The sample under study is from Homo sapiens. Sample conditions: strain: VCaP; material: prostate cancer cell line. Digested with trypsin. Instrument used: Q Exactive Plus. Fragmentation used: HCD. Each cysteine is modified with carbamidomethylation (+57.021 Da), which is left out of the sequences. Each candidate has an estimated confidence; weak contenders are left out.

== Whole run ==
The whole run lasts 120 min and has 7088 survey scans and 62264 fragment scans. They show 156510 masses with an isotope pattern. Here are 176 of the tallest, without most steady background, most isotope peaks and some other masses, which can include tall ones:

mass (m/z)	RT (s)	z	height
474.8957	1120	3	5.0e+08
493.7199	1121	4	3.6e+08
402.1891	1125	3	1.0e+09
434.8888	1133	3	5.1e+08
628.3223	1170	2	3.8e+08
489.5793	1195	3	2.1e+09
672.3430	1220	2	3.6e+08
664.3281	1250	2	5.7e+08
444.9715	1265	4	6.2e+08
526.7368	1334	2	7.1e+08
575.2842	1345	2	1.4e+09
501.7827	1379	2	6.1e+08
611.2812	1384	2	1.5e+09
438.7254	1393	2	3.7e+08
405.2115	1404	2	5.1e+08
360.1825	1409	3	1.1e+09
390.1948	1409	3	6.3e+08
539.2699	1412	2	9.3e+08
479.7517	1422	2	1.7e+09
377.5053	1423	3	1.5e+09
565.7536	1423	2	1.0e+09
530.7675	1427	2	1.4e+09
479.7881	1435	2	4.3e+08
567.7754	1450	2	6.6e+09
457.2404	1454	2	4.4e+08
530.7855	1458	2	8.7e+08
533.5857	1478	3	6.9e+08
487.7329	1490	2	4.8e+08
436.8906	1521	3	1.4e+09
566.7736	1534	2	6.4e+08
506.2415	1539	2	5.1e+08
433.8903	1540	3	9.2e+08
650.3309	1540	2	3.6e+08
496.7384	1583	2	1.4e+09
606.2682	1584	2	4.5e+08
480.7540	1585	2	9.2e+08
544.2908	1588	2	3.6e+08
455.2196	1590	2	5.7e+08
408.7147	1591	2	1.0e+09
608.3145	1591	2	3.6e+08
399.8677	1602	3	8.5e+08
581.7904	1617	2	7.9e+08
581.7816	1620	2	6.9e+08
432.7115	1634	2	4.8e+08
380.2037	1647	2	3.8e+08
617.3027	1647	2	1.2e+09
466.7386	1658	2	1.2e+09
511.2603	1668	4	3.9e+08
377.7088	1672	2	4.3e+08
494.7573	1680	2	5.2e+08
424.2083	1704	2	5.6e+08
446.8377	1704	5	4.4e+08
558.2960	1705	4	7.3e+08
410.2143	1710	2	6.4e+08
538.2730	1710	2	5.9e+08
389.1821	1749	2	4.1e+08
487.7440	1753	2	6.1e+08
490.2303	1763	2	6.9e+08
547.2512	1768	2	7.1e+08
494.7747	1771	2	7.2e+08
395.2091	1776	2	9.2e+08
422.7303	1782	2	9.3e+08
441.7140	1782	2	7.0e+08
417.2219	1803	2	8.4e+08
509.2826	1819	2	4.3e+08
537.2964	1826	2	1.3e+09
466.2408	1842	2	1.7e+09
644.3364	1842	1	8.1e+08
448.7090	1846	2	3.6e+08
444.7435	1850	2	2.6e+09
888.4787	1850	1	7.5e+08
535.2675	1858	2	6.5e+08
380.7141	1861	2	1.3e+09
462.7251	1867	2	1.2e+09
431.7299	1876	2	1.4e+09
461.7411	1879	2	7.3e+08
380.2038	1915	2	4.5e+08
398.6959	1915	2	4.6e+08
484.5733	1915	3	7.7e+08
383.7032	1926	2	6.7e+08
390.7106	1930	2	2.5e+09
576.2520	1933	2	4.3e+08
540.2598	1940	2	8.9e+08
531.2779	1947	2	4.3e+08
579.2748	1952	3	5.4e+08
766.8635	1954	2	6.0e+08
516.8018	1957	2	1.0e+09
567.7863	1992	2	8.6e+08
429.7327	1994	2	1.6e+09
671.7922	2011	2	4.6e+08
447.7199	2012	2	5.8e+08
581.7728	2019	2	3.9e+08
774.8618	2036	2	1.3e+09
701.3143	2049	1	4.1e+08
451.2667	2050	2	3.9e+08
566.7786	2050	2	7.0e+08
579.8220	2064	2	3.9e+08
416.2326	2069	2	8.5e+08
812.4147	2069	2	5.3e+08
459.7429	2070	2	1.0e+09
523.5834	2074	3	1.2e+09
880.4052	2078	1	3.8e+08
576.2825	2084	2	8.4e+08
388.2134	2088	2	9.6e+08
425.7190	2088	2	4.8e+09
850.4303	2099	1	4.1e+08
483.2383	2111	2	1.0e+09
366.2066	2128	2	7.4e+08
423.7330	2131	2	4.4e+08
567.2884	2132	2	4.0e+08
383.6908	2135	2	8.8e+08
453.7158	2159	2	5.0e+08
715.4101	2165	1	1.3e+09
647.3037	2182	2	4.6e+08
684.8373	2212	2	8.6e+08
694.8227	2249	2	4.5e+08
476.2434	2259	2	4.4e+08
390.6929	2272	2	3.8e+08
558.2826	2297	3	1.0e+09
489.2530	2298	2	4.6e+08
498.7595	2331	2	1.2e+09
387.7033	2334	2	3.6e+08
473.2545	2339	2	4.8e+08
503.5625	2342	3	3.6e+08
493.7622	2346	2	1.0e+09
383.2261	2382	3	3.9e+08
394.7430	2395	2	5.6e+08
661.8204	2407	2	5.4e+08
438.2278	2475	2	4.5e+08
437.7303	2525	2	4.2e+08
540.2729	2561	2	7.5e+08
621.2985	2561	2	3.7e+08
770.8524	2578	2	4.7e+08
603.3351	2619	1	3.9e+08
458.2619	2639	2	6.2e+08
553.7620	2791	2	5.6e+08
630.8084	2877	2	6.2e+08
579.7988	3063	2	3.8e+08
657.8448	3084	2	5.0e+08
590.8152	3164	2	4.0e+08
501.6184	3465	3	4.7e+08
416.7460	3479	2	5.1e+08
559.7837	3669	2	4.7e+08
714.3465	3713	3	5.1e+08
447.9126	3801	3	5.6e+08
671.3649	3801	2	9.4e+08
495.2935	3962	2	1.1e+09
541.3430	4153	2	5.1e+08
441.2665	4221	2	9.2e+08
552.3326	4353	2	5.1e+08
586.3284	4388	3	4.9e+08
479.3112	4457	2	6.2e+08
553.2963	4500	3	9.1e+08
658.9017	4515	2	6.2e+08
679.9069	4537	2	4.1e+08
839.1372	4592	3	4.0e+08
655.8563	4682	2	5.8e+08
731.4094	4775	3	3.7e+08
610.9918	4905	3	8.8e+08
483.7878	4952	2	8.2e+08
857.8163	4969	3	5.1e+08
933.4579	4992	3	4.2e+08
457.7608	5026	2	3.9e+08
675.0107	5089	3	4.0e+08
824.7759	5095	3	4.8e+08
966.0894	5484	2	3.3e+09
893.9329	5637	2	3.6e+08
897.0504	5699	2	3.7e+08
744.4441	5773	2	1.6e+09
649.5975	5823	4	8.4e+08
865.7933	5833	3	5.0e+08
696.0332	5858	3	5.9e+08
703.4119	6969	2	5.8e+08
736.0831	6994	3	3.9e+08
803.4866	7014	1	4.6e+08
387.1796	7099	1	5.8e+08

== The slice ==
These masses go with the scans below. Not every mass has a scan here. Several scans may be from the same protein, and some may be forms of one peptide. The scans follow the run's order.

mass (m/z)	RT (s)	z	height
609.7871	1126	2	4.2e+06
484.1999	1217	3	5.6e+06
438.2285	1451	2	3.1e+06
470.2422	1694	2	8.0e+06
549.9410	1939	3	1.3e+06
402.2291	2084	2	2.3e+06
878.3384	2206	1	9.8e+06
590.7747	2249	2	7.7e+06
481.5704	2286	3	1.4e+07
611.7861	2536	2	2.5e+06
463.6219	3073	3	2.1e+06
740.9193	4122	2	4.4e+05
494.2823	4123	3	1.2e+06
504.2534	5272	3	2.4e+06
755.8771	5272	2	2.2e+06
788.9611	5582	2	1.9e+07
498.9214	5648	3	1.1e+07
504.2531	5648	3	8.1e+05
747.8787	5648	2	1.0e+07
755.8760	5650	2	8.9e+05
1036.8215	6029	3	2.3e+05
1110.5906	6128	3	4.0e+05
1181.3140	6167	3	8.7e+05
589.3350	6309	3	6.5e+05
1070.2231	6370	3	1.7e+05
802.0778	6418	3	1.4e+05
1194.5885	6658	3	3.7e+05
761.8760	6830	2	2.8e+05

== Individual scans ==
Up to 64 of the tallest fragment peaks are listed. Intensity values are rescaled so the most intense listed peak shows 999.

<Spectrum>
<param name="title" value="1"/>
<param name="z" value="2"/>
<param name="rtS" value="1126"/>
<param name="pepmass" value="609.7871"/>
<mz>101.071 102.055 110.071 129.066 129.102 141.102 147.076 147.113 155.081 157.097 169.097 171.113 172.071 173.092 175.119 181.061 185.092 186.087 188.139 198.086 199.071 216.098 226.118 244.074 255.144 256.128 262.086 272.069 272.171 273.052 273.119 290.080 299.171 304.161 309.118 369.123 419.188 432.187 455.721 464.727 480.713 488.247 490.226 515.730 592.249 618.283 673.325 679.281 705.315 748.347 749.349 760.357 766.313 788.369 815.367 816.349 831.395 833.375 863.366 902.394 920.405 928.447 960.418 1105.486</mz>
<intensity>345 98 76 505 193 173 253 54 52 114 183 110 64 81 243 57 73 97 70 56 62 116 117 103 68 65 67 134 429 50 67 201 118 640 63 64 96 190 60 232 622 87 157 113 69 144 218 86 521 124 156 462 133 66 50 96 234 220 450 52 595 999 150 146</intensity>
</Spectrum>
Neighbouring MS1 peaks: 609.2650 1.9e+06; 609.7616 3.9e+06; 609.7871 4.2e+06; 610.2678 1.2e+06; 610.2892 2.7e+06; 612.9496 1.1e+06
Identified fragments:
imm(Q)	101.071
imm(E)	102.055
b2	171.113
y1	175.119
internal GQS	273.119
b3	299.171
y2	304.161
y3	419.188
y4	490.226
y9-H2O++	515.730
y5	618.283
y6	705.315
y7-H2O	815.367
y7-NH3	816.349
y7	833.375
y8-H2O	902.394
y8	920.405
y10	1105.486
Assignment: LGQSQSQADER
Confidence: 99%
From: Uncharacterized protein C6orf132 (C6orf132, Q5T0Z8)
Probable second peptide in the scan: GNSPPSSGEACR (2+, m/z 609.76): b2 172.071, y5 592.249, y6 679.281, y7 766.313, y8 863.366, y9 960.418

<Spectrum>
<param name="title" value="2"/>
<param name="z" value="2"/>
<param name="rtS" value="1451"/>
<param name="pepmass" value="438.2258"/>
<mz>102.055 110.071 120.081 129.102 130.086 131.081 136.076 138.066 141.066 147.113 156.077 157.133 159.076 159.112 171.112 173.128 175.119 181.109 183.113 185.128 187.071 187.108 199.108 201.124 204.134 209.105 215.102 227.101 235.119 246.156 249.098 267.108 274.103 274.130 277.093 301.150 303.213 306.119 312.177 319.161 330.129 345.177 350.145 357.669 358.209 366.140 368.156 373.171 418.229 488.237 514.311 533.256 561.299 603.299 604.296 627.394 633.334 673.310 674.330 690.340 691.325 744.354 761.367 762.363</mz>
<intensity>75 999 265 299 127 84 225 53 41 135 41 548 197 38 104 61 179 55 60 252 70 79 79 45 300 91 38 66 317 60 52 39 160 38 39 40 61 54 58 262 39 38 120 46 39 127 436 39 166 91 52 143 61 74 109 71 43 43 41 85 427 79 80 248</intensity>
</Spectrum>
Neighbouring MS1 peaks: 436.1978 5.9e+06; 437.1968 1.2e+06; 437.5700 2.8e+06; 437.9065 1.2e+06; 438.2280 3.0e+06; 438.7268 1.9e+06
Identified fragments:
y1-H2O	129.102
y1-NH3	130.086
y1	147.113
a2	157.133
b2	185.128
y2-NH3	187.108
y2	204.134
internal SAD	274.103
y3-H2O	301.150
y3	319.161
internal DVN(+0.98)	330.129
y8-NH3++	373.171
y4	418.229
y5	533.256
y6	604.296
y7-H2O	673.310
y7	691.325
y8-H2O	744.354
y8	762.363
Assignment: LASADVN(+0.98)GK
Confidence: 99%
From: WD repeat-containing protein 11 (WDR11, Q9BZH6)

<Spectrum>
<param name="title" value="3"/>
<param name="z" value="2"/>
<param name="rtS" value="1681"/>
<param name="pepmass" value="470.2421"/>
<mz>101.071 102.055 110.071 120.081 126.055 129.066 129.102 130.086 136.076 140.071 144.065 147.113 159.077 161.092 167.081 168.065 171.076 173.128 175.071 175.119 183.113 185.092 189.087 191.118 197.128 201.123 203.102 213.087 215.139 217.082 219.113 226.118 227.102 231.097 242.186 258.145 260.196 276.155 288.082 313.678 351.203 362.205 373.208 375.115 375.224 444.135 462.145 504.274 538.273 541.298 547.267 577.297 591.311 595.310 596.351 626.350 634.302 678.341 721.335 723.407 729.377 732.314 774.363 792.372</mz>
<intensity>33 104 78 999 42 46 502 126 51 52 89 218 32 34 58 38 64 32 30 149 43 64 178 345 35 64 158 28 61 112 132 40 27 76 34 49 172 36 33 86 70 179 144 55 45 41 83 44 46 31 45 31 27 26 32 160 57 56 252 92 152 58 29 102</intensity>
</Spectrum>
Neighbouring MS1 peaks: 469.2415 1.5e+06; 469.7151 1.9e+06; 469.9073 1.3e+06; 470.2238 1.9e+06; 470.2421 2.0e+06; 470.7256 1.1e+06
Identified fragments:
imm(E)	102.055
y1-H2O	129.102
y1-NH3	130.086
y1	147.113
a2	189.087
b2	217.082
y2-H2O	258.145
y2	276.155
y6++	313.678
internal PPGV	351.203
y7++	362.205
y3	373.208
internal PPGVPE	577.297
y6	626.350
y7	723.407
Assignment: DTPPGVPEK
Confidence: 98%
From: Uncharacterized protein C6orf132 (C6orf132, Q5T0Z8)

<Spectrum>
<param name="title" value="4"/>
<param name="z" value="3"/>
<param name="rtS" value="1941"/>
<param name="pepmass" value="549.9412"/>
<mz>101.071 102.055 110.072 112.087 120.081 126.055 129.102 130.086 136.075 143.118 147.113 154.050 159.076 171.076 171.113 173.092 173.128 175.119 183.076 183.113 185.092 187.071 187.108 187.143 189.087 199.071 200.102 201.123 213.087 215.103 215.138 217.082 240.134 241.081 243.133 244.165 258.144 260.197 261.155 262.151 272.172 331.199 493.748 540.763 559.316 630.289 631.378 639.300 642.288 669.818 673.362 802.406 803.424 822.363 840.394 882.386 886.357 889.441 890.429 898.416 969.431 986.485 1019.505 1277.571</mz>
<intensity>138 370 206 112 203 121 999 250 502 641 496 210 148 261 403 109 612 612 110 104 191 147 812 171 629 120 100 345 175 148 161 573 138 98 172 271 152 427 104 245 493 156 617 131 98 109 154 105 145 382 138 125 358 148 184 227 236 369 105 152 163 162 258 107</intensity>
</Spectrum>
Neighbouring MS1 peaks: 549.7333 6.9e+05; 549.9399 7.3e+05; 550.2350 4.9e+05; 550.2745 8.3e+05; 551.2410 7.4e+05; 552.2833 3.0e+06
Identified fragments:
imm(Q)	101.071
imm(E)	102.055
y1-H2O	129.102
y1-NH3	130.086
a2	143.118
y1	147.113
b2	171.113
b3-H2O	240.134
b3	258.144
y2	260.197
y11-H2O++	630.289
y5	631.378
y11++	639.300
y7	803.424
y9	1019.505
Assignment: VASLEESEGN(+0.98)KQDLK
Confidence: 95%
From: Cytoskeleton-associated protein 4 (CKAP4, Q07065)

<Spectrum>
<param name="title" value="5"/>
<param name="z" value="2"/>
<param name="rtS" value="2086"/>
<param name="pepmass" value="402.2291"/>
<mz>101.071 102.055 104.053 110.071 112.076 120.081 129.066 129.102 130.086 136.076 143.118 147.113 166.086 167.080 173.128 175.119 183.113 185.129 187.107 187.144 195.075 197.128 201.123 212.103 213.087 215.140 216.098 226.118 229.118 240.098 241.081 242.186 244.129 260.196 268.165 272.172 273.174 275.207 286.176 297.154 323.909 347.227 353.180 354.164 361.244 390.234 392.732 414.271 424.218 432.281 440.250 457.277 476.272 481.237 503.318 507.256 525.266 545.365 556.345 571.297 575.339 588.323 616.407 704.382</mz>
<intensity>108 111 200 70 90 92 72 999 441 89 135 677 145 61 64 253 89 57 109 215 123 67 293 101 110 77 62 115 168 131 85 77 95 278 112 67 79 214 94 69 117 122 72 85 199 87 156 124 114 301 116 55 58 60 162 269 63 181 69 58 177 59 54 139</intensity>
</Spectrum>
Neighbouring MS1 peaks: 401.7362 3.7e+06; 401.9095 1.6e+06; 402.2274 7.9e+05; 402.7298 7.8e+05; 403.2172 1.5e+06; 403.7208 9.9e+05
Identified fragments:
imm(E)	102.055
y1-H2O	129.102
y1-NH3	130.086
y1	147.113
a2	201.123
b2	229.118
y2-H2O	242.186
y2	260.196
y3	347.227
y4	476.272
y5	575.339
y6	704.382
Assignment: VEVESIK
Confidence: 65%
Also possible: VEVESLK (confidence 35%)
The sequence fits with Ile and with Leu.
From: E3 ubiquitin-protein ligase UBR4 (UBR4, Q5T4S7) (or a close relative)

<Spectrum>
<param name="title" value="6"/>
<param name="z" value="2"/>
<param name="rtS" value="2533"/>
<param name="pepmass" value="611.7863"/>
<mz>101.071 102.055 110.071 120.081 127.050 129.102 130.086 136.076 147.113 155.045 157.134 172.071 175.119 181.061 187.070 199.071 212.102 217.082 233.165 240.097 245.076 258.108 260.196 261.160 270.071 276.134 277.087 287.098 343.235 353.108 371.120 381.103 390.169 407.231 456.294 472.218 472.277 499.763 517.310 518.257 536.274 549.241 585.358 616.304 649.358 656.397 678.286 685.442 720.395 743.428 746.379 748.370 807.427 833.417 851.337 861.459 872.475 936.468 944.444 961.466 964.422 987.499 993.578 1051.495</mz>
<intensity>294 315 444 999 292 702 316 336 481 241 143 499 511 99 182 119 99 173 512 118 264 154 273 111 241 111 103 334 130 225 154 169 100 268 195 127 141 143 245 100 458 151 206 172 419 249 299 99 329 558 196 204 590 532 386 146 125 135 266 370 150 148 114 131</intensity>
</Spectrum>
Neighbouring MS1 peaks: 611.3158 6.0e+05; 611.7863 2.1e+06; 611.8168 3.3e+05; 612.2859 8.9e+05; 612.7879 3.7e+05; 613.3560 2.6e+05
Identified fragments:
imm(E)	102.055
y1-H2O	129.102
y1-NH3	130.086
y1	147.113
b2-NH3	155.045
b2	172.071
y2	260.196
b3-NH3	270.071
b3	287.098
y3-CH4SO	343.235
internal IEM(+15.99)	390.169
y3	407.231
y4-CH4SO	472.277
y4	536.274
y5-CH4SO	585.358
y5	649.358
y6-CH4SO	656.397
y6	720.395
y7-CH4SO	743.428
y7	807.427
y8-CH4SO	872.475
y8	936.468
y9-CH4SO	987.499
y9	1051.495
Assignment: GNDESAIEM(+15.99)IK
Confidence: 99%
From: WD repeat-containing protein 11 (WDR11, Q9BZH6)

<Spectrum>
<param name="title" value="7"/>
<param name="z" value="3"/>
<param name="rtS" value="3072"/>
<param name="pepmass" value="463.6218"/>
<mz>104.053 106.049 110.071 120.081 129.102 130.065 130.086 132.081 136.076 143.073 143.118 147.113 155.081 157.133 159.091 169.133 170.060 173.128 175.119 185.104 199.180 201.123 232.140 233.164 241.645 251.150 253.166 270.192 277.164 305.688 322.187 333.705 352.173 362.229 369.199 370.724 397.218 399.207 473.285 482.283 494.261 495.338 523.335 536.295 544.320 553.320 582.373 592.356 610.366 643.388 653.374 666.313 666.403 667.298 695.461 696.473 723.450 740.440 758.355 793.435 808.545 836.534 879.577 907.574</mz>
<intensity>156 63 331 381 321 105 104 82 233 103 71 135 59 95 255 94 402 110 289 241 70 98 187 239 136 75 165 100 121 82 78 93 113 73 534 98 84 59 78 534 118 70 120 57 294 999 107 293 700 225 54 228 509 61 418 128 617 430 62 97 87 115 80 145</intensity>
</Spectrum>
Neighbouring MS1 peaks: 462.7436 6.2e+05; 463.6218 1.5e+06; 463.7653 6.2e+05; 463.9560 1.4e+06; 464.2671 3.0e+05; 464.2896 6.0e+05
Identified fragments:
imm(H)	110.071
internal PG	155.081
internal SI-CO	173.128
y1	175.119
y3++	185.104
internal SI	201.123
y2	232.140
y4++	241.645
internal LH	251.150
b2-NH3	253.166
b2	270.192
y5++	277.164
b6++	305.688
internal ALH	322.187
y6++	333.705
y3-NH3	352.173
b7++	362.229
y3	369.199
y4	482.283
a5	495.338
b5	523.335
y5-NH3	536.295
y5	553.320
a6	582.373
b6-H2O	592.356
b6	610.366
y6	666.403
b7	723.450
b8	836.534
a9	879.577
b9	907.574
Assignment: LRPGVSILALHGR
Confidence: 99%
From: Probable ATP-dependent RNA helicase DDX10 (DDX10, Q13206)
Probable second peptide in the scan: WPVAGQIR (2+, m/z 463.76): y4 473.285, y5 544.320, y6 643.388, y7 740.440

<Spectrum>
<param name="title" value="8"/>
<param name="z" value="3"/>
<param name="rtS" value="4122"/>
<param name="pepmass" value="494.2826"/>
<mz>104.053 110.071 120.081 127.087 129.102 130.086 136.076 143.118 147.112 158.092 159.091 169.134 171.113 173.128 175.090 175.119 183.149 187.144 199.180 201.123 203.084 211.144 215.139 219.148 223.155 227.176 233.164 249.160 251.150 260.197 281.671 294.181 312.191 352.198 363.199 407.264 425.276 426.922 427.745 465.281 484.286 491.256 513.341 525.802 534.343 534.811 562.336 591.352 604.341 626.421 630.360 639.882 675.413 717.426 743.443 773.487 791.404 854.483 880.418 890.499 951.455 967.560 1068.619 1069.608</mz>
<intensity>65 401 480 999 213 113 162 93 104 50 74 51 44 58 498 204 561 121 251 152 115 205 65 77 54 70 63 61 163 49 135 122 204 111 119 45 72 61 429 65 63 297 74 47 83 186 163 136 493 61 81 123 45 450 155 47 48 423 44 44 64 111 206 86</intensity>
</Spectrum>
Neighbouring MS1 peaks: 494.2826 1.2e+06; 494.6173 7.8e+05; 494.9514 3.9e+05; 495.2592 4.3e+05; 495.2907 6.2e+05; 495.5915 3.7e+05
Identified fragments:
imm(M)	104.053
imm(H)	110.071
y1-NH3	158.092
a2	175.090
y1	175.119
internal PI-CO	183.149
internal IT-CO	187.144
internal LL-CO	199.180
b2	203.084
internal PI	211.144
internal IT	215.139
internal LH-CO	223.155
internal LL	227.176
internal LH	251.150
internal PIT-H2O	294.181
internal PIT	312.191
internal TLH	352.198
y3	363.199
internal PITL	425.276
y11+++	426.922
y7++	427.745
internal ITLH	465.281
y8++	484.286
y4	491.256
y9-H2O++	525.802
y9++	534.811
internal PITLH	562.336
y10++	591.352
y5	604.341
y11++	639.882
internal PITLHL	675.413
y6	717.426
y7	854.483
y8	967.560
y9	1068.619
Assignment: AMPITLHLLQSTR
Confidence: 99%
From: Transcription elongation factor A protein 2 (TCEA2, Q15560)

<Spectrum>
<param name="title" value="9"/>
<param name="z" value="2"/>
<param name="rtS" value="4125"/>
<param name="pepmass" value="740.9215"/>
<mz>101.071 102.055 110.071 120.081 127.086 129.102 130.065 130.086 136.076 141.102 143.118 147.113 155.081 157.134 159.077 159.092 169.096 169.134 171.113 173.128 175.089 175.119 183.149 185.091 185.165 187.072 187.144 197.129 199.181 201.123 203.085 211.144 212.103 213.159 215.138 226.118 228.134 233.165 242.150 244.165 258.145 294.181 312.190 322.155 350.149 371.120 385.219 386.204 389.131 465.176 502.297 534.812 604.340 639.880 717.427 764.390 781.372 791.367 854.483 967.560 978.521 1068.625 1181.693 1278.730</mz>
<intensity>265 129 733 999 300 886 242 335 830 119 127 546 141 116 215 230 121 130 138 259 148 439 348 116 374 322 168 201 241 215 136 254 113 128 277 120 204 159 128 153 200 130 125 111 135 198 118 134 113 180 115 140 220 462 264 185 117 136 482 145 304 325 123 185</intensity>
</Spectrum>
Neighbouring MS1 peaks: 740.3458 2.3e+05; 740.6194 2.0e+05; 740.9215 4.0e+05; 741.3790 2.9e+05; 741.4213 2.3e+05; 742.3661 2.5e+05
Same neutral mass as scan 8, in a different charge state and at about the same time. Shared peaks include that scan's y1, y5, y6, y7, y8, y9, y9++ and y11++.
Identified fragments:
imm(Q)	101.071
imm(H)	110.071
a2	175.089
y1	175.119
b2	203.085
internal PIT-H2O	294.181
internal PIT	312.190
y9++	534.812
y5	604.340
y11++	639.880
y6	717.427
y7	854.483
y8	967.560
y9	1068.625
y10	1181.693
Assignment: AMPITLHLLQSTR
Confidence: 99%
From: Transcription elongation factor A protein 2 (TCEA2, Q15560)

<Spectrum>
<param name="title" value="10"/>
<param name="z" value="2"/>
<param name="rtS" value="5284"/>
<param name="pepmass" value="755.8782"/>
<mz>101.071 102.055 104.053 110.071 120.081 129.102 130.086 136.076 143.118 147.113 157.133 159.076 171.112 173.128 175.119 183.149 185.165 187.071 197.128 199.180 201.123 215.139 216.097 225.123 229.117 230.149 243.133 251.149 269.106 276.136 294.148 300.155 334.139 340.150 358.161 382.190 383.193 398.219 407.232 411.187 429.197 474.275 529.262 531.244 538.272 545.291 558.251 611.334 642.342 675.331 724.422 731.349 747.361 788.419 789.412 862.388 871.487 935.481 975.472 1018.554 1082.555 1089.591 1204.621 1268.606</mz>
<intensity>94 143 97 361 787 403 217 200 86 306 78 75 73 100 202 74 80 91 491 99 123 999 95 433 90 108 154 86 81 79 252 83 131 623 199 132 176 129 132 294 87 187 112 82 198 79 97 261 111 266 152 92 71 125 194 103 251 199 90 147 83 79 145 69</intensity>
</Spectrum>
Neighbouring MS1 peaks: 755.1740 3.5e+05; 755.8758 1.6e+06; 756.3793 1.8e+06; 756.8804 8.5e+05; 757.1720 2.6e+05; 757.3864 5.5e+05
Identified fragments:
a1	102.055
imm(M)	104.053
imm(H)	110.071
imm(F)	120.081
y1-H2O	129.102
y1-NH3	130.086
y1	147.113
internal DA-CO	159.076
internal DA	187.071
internal LD-CO	201.123
a2	215.139
b2-H2O	225.123
internal LD	229.117
y2-CH4SO	230.149
b2	243.133
internal LH	251.149
internal HM	269.106
y2-H2O	276.136
y2	294.148
internal LDA	300.155
internal DAF	334.139
b3-H2O	340.150
b3	358.161
internal LHM	382.190
internal FLH	398.219
y3	407.232
b4-H2O	411.187
b4	429.197
y4-CH4SO	474.275
internal FLHM	529.262
y4	538.272
b5-H2O	558.251
y5-CH4SO	611.334
y5	675.331
precursor-NH3++	747.361
y6	788.419
y7-CH4SO	871.487
y7	935.481
y8-CH4SO	1018.554
y8	1082.555
y9-CH4SO	1089.591
y10-CH4SO	1204.621
y10	1268.606
Assignment: ELDAFFLHMLM(+15.99)K
Confidence: 99%
From: Secretagogin (SCGN, O76038)

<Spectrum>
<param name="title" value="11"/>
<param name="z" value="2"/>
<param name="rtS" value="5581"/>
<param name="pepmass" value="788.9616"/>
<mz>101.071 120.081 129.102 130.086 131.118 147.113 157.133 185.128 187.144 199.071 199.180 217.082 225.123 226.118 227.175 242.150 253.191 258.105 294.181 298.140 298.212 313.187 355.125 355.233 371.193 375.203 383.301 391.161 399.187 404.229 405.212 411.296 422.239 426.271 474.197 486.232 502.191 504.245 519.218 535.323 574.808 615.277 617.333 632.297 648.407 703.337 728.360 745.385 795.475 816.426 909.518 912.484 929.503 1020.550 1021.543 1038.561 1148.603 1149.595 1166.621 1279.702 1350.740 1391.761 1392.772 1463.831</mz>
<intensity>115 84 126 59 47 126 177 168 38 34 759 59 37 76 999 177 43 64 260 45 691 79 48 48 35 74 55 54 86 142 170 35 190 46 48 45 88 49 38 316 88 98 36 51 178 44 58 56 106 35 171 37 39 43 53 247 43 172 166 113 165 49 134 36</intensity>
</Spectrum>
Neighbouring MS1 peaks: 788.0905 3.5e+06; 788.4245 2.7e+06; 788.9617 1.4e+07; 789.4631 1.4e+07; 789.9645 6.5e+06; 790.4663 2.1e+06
Identified fragments:
imm(Q)	101.071
imm(F)	120.081
y1-H2O	129.102
y1-NH3	130.086
y1	147.113
internal LA-CO	157.133
internal LA	185.128
a2	199.180
b2	227.175
internal LQ	242.150
y2	294.181
b3	298.212
internal ALQ	313.187
internal LLQ	355.233
internal LQE	371.193
internal NFL	375.203
a4	383.301
internal ENF	391.161
y3-H2O	404.229
y3-NH3	405.212
b4	411.296
y3	422.239
internal LALQ	426.271
internal ENFL	504.245
internal QENF	519.218
y4	535.323
y9-H2O++	574.808
y5	648.407
y6	795.475
y7	909.518
b8-NH3	912.484
b8	929.503
y8-H2O	1020.550
y8-NH3	1021.543
y8	1038.561
y9-H2O	1148.603
y9-NH3	1149.595
y9	1166.621
y10	1279.702
y11	1350.740
y12	1463.831
Assignment: ILALQENFLLQFK
Confidence: 99%
From: Secretagogin (SCGN, O76038)

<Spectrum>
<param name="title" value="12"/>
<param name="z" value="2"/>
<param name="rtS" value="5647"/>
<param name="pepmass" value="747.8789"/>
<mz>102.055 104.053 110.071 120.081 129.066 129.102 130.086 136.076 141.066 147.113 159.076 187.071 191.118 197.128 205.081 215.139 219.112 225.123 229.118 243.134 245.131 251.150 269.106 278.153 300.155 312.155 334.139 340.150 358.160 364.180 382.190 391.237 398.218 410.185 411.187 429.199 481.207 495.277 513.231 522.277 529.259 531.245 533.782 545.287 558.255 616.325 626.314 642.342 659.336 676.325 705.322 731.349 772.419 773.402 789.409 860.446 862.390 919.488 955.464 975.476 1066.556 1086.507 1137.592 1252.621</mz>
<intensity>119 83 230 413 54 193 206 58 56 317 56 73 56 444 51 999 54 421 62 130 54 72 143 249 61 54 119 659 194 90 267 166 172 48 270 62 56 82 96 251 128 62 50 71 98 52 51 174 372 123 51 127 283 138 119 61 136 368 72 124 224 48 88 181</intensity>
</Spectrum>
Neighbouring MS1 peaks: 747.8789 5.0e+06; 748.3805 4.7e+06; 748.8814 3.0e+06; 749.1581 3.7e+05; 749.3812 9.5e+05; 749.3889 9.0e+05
Against scan 10, the neutral mass is about 16.00 Da lighter. Shared peaks include scan 10's b2, b3, b4 and y1. Shifted by that mass: that scan's y2 to 278.153, y3 to 391.237, y4 to 522.277, y5 to 659.336, y6 to 772.419.
Identified fragments:
a1	102.055
imm(M)	104.053
imm(H)	110.071
imm(F)	120.081
y1-H2O	129.102
y1-NH3	130.086
y1	147.113
internal DA-CO	159.076
internal DA	187.071
internal AF-CO	191.118
a2	215.139
internal AF	219.112
b2-H2O	225.123
internal LD	229.118
b2	243.134
internal ML	245.131
internal LH	251.150
internal HM	269.106
y2	278.153
internal LDA	300.155
internal DAF	334.139
b3-H2O	340.150
b3	358.160
internal LHM	382.190
y3	391.237
internal FLH	398.218
b4-H2O	411.187
b4	429.199
internal DAFF	481.207
internal LHML	495.277
internal HMLM	513.231
y4	522.277
internal FLHM	529.259
y8++	533.782
internal FFLH	545.287
b5-H2O	558.255
y5	659.336
b6-H2O	705.322
y6	772.419
y7	919.488
b8-H2O	955.464
y8	1066.556
b9-H2O	1086.507
y9	1137.592
y10	1252.621
Assignment: ELDAFFLHMLMK
Confidence: 99%
From: Secretagogin (SCGN, O76038)

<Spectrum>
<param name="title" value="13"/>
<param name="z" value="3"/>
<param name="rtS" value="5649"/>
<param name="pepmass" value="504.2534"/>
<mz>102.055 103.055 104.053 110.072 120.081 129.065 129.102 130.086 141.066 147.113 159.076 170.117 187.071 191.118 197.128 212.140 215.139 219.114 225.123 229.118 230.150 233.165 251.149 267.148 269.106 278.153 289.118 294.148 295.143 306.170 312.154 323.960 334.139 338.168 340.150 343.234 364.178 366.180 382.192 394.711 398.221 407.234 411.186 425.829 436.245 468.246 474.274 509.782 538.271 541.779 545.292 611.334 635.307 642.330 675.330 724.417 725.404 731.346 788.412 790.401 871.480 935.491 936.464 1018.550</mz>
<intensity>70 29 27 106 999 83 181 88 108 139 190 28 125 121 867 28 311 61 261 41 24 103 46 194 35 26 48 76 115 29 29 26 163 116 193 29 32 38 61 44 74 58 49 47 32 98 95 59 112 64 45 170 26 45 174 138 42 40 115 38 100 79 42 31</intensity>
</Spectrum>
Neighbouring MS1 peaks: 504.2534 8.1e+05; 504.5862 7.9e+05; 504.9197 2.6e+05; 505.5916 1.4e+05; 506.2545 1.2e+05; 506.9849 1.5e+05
The same neutral mass as scan 10, in a different charge state, but 6 min later. Shared peaks include scan 10's y1, y2, y3, y4, y5, y6 and y7.
Identified fragments:
a1	102.055
imm(M)	104.053
imm(H)	110.072
imm(F)	120.081
y1-H2O	129.102
y1-NH3	130.086
y1	147.113
internal DA-CO	159.076
internal DA	187.071
internal AF-CO	191.118
a2	215.139
internal AF	219.114
b2-H2O	225.123
internal LD	229.118
y2-CH4SO	230.150
internal LH	251.149
internal FF-CO	267.148
internal HM	269.106
y2	294.148
internal FF	295.143
y5-CH4SO++	306.170
internal DAF	334.139
y5++	338.168
b3-H2O	340.150
y3-CH4SO	343.234
internal AFF	366.180
internal LHM	382.192
y6++	394.711
internal FLH	398.221
y3	407.234
b4-H2O	411.186
y7-CH4SO++	436.245
y7++	468.246
y4-CH4SO	474.274
y8-CH4SO++	509.782
y4	538.271
y8++	541.779
y5-CH4SO	611.334
y5	675.330
y6-CH4SO	724.417
y6	788.412
y7-CH4SO	871.480
y7	935.491
y8-CH4SO	1018.550
Assignment: ELDAFFLHMLM(+15.99)K
Confidence: 95%
Also possible: ELDAFFLHM(+15.99)LMK (confidence 5%)
Too few site-determining ions to place the modification firmly.
From: Secretagogin (SCGN, O76038)

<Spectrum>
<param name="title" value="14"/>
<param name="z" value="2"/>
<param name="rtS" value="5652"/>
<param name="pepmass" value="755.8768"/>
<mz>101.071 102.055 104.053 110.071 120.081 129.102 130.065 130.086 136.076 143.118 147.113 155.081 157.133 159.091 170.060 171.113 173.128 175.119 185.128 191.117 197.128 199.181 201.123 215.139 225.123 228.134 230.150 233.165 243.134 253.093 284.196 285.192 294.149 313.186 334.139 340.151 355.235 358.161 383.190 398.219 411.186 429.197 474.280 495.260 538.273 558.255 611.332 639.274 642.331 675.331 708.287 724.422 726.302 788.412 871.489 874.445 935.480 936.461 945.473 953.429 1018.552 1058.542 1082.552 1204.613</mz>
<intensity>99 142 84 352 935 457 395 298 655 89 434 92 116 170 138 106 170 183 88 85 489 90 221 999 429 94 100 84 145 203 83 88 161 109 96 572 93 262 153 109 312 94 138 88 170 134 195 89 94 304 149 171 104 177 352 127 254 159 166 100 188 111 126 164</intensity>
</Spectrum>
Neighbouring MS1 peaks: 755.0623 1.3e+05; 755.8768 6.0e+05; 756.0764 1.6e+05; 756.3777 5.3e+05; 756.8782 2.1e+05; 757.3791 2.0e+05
Same neutral mass as scan 13, in a different charge state and at about the same time. The peaks in common include scan 13's y1, y2, y4, y5, y6 and y7.
Identified fragments:
a1	102.055
imm(M)	104.053
imm(H)	110.071
imm(F)	120.081
y1-H2O	129.102
y1-NH3	130.086
y1	147.113
a2	215.139
b2-H2O	225.123
y2-CH4SO	230.150
b2	243.134
y2	294.149
internal DAF	334.139
b3-H2O	340.151
b3	358.161
internal FLH	398.219
b4-H2O	411.186
b4	429.197
y4	538.273
b5-H2O	558.255
y5-CH4SO	611.332
y5	675.331
y6-CH4SO	724.422
y6	788.412
y7-CH4SO	871.489
y7	935.480
y8-CH4SO	1018.552
y8	1082.552
y10-CH4SO	1204.613
Assignment: ELDAFFLHMLM(+15.99)K
Confidence: 95%
Also possible: ELDAFFLHM(+15.99)LMK (confidence 5%)
Too few site-determining ions to place the modification firmly.
From: Secretagogin (SCGN, O76038)

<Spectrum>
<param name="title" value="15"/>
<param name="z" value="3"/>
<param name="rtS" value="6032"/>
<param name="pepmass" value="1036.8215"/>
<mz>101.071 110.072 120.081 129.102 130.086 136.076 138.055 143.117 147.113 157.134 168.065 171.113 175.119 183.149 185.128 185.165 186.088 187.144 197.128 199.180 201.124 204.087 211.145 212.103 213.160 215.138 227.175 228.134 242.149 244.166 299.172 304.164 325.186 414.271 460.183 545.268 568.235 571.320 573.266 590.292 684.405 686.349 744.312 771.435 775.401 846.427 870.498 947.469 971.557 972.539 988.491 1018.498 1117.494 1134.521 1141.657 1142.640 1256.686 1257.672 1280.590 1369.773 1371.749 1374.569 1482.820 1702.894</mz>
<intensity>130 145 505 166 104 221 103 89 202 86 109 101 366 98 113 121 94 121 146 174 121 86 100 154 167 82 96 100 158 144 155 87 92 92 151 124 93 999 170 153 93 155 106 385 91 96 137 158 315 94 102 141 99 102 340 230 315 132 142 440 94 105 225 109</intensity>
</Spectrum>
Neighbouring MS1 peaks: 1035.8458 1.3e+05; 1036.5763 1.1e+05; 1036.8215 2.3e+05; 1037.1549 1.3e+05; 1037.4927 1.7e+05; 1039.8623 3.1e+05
Identified fragments:
imm(Q)	101.071
imm(F)	120.081
y1-H2O	129.102
y1-NH3	130.086
y1	147.113
y2-NH3	201.124
b13++	744.312
y7	775.401
y8	846.427
y9	947.469
y10	1018.498
y12	1280.590
b12	1374.569
Assignment: KAM(+15.99)EEFFSDSGELVQIMMATANENLSAK isolated at M+1
Confidence: 85%
Also possible: something unlisted (confidence 15%)
From: E3 ubiquitin-protein ligase UBR4 (UBR4, Q5T4S7)

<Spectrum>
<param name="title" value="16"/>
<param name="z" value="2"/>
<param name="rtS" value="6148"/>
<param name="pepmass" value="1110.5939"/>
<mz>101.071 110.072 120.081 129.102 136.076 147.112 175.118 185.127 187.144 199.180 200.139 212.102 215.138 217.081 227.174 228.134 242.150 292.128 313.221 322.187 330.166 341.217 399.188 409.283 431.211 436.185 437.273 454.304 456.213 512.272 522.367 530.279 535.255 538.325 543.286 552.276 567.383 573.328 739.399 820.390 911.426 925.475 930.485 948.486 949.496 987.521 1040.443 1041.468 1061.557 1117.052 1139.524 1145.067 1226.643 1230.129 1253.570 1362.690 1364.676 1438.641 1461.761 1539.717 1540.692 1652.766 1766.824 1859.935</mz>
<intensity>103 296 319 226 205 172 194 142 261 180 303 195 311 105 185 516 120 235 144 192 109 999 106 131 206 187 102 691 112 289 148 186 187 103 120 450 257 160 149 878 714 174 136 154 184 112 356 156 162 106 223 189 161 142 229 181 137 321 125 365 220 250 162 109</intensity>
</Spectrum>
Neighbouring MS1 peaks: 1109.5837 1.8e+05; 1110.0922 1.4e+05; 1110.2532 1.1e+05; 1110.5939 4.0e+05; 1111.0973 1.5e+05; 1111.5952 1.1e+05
Identified fragments:
imm(Q)	101.071
imm(F)	120.081
y1	175.118
internal LT-CO	187.144
internal LL-CO	199.180
a2	200.139
internal LT	215.138
internal DT	217.081
internal LL	227.174
b2	228.134
a3	313.221
y2	322.187
b3	341.217
b4-NH3	437.273
b4	454.304
y4-NH3	535.255
y4	552.276
b5	567.383
y7	911.426
y17-H2O++	987.521
y9	1139.524
y10	1253.570
y12	1438.641
y13	1539.717
y14	1652.766
Assignment: NLLLLLTGQNVEPFDTEFR isolated at M+1
Confidence: 99%
From: Protein FAM83F (FAM83F, Q8NEG4)

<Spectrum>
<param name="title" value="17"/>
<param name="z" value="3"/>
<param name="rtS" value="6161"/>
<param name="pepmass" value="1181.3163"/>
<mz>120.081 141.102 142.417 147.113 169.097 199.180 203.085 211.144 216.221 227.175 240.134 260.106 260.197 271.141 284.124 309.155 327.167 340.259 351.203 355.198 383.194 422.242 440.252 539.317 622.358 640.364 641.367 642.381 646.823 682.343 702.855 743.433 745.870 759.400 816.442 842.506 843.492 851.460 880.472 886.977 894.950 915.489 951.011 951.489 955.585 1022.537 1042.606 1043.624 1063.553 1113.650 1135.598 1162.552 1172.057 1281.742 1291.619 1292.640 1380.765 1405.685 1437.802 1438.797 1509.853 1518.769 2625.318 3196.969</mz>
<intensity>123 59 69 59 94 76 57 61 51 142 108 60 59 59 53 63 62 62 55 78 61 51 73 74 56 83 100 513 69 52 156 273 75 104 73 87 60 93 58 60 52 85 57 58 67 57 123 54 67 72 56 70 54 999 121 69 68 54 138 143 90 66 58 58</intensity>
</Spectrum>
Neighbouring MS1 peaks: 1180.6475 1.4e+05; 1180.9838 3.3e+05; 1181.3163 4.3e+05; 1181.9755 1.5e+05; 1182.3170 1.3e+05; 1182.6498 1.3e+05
Identified fragments: no assignments
Assignment: no peptide assigned

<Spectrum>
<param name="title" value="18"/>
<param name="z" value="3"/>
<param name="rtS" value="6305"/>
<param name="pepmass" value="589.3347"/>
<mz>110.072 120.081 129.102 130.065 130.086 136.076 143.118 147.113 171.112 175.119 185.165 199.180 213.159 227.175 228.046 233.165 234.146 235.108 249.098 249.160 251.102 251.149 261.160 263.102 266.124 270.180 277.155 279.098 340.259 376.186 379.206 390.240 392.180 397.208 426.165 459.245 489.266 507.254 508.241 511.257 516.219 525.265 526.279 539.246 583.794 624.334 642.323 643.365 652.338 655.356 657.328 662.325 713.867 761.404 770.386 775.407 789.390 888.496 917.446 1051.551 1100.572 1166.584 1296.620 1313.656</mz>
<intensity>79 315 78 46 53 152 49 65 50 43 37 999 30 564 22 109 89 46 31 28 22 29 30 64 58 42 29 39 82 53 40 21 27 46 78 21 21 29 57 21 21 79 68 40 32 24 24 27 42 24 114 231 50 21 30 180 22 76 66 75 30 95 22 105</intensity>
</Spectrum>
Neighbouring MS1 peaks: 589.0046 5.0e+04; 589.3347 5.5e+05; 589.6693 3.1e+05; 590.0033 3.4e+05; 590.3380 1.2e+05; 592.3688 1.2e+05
Identified fragments:
imm(H)	110.072
imm(F)	120.081
y1-H2O	129.102
y1-NH3	130.086
imm(Y)	136.076
y1	147.113
a2	199.180
b2	227.175
internal IF-CO	233.165
y2	234.146
internal FD-CO	235.108
internal YL-CO	249.160
internal YS	251.102
internal LH	251.149
internal IF	261.160
internal FD	263.102
internal HQ	266.124
internal YL	277.155
internal DY	279.098
b3	340.259
internal IFD	376.186
y6-H2O++	379.206
internal YLL	390.240
internal DYL	392.180
y3	397.208
internal FDY	426.165
internal LIFD	489.266
y4-H2O	507.254
y4-NH3	508.241
internal HQYS	516.219
y4	525.265
y8++	526.279
internal IFDY	539.246
y9++	583.794
y10++	657.328
y5	662.325
y11++	713.867
y12-H2O++	761.404
y6	775.407
y7	888.496
y8	1051.551
y9	1166.584
y10-NH3	1296.620
y10	1313.656
Assignment: LLLIFDYLLHQYSK
Confidence: 99%
From: E3 ubiquitin-protein ligase UBR4 (UBR4, Q5T4S7)

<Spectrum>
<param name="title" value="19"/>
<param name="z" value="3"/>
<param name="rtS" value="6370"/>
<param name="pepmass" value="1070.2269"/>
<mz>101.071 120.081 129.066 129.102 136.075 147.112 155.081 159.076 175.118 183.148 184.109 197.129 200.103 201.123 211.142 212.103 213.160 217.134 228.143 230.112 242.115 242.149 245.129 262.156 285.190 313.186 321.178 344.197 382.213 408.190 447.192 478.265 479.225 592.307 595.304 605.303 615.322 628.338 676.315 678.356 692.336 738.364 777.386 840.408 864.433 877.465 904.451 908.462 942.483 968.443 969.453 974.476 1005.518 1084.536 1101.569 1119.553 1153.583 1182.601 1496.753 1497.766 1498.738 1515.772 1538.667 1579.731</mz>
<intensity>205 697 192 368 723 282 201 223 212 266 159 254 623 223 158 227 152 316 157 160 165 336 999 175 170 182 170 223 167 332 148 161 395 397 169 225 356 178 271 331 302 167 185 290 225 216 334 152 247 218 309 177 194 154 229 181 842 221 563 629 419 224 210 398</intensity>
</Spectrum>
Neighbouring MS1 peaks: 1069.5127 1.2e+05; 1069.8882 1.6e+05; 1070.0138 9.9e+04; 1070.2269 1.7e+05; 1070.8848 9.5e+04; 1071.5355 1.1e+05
Identified fragments:
a2	101.071
imm(F)	120.081
b2	129.066
y1-H2O	129.102
imm(Y)	136.075
y1	147.112
b3	200.103
a4	285.190
b4	313.186
internal PFV	344.197
internal PFY	408.190
y4	478.265
internal PFYA	479.225
internal PFYAL	592.307
y5	615.322
y8	942.483
y10	1153.583
Assignment: GAALSQTTEFLPFYALPFVPNPMVHPSFK isolated at M+2
Confidence: 90%
From: LisH domain-containing protein ARMC9 (ARMC9, Q7Z3E5)

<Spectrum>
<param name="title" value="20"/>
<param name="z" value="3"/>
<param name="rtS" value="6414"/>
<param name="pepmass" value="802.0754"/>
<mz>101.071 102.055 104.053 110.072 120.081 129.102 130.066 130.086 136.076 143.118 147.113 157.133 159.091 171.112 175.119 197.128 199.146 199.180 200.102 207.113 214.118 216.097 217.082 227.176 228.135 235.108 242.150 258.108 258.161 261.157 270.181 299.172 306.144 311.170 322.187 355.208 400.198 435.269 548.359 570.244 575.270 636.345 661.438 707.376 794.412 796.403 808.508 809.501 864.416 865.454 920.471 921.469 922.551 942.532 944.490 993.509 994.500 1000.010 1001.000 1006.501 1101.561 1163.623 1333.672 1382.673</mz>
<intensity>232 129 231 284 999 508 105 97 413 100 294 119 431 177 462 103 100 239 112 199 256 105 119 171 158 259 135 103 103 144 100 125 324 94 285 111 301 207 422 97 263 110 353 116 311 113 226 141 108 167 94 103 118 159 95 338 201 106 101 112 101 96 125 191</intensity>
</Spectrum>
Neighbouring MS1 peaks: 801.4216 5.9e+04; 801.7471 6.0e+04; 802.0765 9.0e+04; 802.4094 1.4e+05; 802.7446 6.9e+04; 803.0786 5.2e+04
Identified fragments:
imm(E)	102.055
imm(M)	104.053
imm(F)	120.081
y1	175.119
internal LAG	242.150
y2	322.187
y3	435.269
y4	548.359
y5	661.438
y6	808.508
y7	922.551
Assignment: MKELAGMFLSEDENFLLLFR isolated at M+1
Confidence: 90%
From: Secretagogin (SCGN, O76038)

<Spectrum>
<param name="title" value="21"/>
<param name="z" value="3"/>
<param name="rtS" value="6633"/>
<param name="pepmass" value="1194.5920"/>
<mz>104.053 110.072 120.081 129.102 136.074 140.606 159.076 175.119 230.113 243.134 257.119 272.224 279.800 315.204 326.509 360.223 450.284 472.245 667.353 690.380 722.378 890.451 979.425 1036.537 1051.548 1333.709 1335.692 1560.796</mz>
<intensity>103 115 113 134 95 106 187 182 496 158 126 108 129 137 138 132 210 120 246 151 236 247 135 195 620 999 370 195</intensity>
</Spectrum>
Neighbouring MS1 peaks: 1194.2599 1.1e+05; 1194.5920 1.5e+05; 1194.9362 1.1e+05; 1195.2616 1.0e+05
Identified fragments:
imm(M)	104.053
imm(F)	120.081
b2	159.076
y1	175.119
b3	230.113
internal LE	243.134
y3	450.284
b5	472.245
y12++	667.353
y9	1036.537
y12	1333.709
Assignment: TGALEGPEVDGFVKDMMELVQ(+0.98)PSISGVDLDKFR isolated at M+1
Confidence: 30%
Also possible: TGALEGPEVDGFVKDMMELVQPSISGVDLDKFR isolated at M+2 (confidence 25%); something unlisted (confidence 45%)
Either deamidation, or the instrument picked a heavier isotope.
From: Secretagogin (SCGN, O76038), if the peptide is right

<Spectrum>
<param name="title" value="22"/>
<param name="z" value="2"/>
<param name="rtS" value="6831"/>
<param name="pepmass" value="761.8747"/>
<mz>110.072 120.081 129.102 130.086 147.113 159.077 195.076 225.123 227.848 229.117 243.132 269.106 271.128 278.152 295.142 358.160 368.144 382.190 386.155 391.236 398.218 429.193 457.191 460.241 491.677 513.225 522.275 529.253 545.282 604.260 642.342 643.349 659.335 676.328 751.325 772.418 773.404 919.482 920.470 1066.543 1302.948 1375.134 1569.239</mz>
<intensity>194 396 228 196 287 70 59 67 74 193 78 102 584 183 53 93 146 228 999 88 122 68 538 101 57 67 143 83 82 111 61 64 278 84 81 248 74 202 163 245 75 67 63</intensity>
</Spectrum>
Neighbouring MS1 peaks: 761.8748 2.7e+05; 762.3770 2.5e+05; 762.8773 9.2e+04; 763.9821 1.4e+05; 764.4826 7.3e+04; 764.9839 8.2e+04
Compared with scan 12, this peptide measures about 27.99 Da heavier. Shared peaks include that scan's y1, y2, y3, y4, y5, y6, y7 and y8. Shifted by that mass: that scan's b2 to 271.128, b3 to 386.155, b4 to 457.191.
Identified fragments:
imm(H)	110.072
imm(F)	120.081
y1-H2O	129.102
y1-NH3	130.086
y1	147.113
internal LD	229.117
a2	243.132
internal HM	269.106
b2	271.128
y2	278.152
internal FF	295.142
a3	358.160
b3-H2O	368.144
internal LHM	382.190
b3	386.155
y3	391.236
internal FLH	398.218
b4	457.191
y7++	460.241
y4	522.275
internal FLHM	529.253
internal FFLH	545.282
b5	604.260
y5	659.335
b6	751.325
y6	772.418
y7	919.482
y8	1066.543
Assignment: (+27.99)-ELDAFFLHMLMK
Confidence: 85%
Also possible: something unlisted (confidence 15%)
From: Secretagogin (SCGN, O76038)

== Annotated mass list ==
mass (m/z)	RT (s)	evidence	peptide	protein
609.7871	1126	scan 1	LGQSQSQADER	C6orf132
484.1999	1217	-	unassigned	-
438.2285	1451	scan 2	LASADVN(+0.98)GK	WDR11
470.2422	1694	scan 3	DTPPGVPEK	C6orf132
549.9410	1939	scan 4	VASLEESEGN(+0.98)KQDLK	CKAP4
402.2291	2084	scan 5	VEVESIK (I or L uncertain)	UBR4 (or a close relative)
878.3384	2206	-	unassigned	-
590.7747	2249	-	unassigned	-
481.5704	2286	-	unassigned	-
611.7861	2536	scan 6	GNDESAIEM(+15.99)IK	WDR11
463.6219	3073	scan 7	LRPGVSILALHGR	DDX10
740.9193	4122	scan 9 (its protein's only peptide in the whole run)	AMPITLHLLQSTR	TCEA2 (rests on one peptide)
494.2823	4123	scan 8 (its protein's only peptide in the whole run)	AMPITLHLLQSTR	TCEA2 (rests on one peptide)
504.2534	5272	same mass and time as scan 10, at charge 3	ELDAFFLHMLM(+15.99)K	SCGN
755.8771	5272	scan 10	ELDAFFLHMLM(+15.99)K	SCGN
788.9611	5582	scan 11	ILALQENFLLQFK	SCGN
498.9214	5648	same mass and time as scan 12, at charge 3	ELDAFFLHMLMK	SCGN
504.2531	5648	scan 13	ELDAFFLHMLM(+15.99)K (site uncertain)	SCGN
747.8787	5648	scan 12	ELDAFFLHMLMK	SCGN
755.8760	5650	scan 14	ELDAFFLHMLM(+15.99)K (site uncertain)	SCGN
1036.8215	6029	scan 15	KAM(+15.99)EEFFSDSGELVQIMMATANENLSAK isolated at M+1	UBR4
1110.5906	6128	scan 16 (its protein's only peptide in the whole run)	NLLLLLTGQNVEPFDTEFR isolated at M+1	FAM83F (rests on one peptide)
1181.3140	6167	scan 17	unassigned	-
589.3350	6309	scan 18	LLLIFDYLLHQYSK	UBR4
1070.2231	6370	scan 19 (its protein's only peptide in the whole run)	GAALSQTTEFLPFYALPFVPNPMVHPSFK isolated at M+2	ARMC9 (rests on one peptide)
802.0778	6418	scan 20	MKELAGMFLSEDENFLLLFR isolated at M+1	SCGN
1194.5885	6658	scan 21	TGALEGPEVDGFVKDMMELVQ(+0.98)PSISGVDLDKFR isolated at M+1 (only a guess)	SCGN, if the peptide is right
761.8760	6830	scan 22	(+27.99)-ELDAFFLHMLMK	SCGN

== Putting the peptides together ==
- Scans 1 and 3: 2 peptides of Uncharacterized protein C6orf132 (C6orf132, Q5T0Z8). These scans cover residues 376-386 and 522-530 of its 1188 residues.
- Scans 2 and 6: 2 peptides of WD repeat-containing protein 11 (WDR11, Q9BZH6). These scans cover residues 86-94 and 565-575 of its 1224 residues.
- Scans 5, 15 and 18: 3 peptides of E3 ubiquitin-protein ligase UBR4 (UBR4, Q5T4S7). These scans cover residues 858-871, 1395-1422 and 4249-4255 of its 5183 residues. 1 of the peptides could also come from a close relative.
- Scans 10, 11, 12, 13, 14, 20 and 22: 3 peptides of Secretagogin (SCGN, O76038). These scans cover residues 36-47, 80-99 and 177-189 of its 276 residues. Scan 21 may belong here too.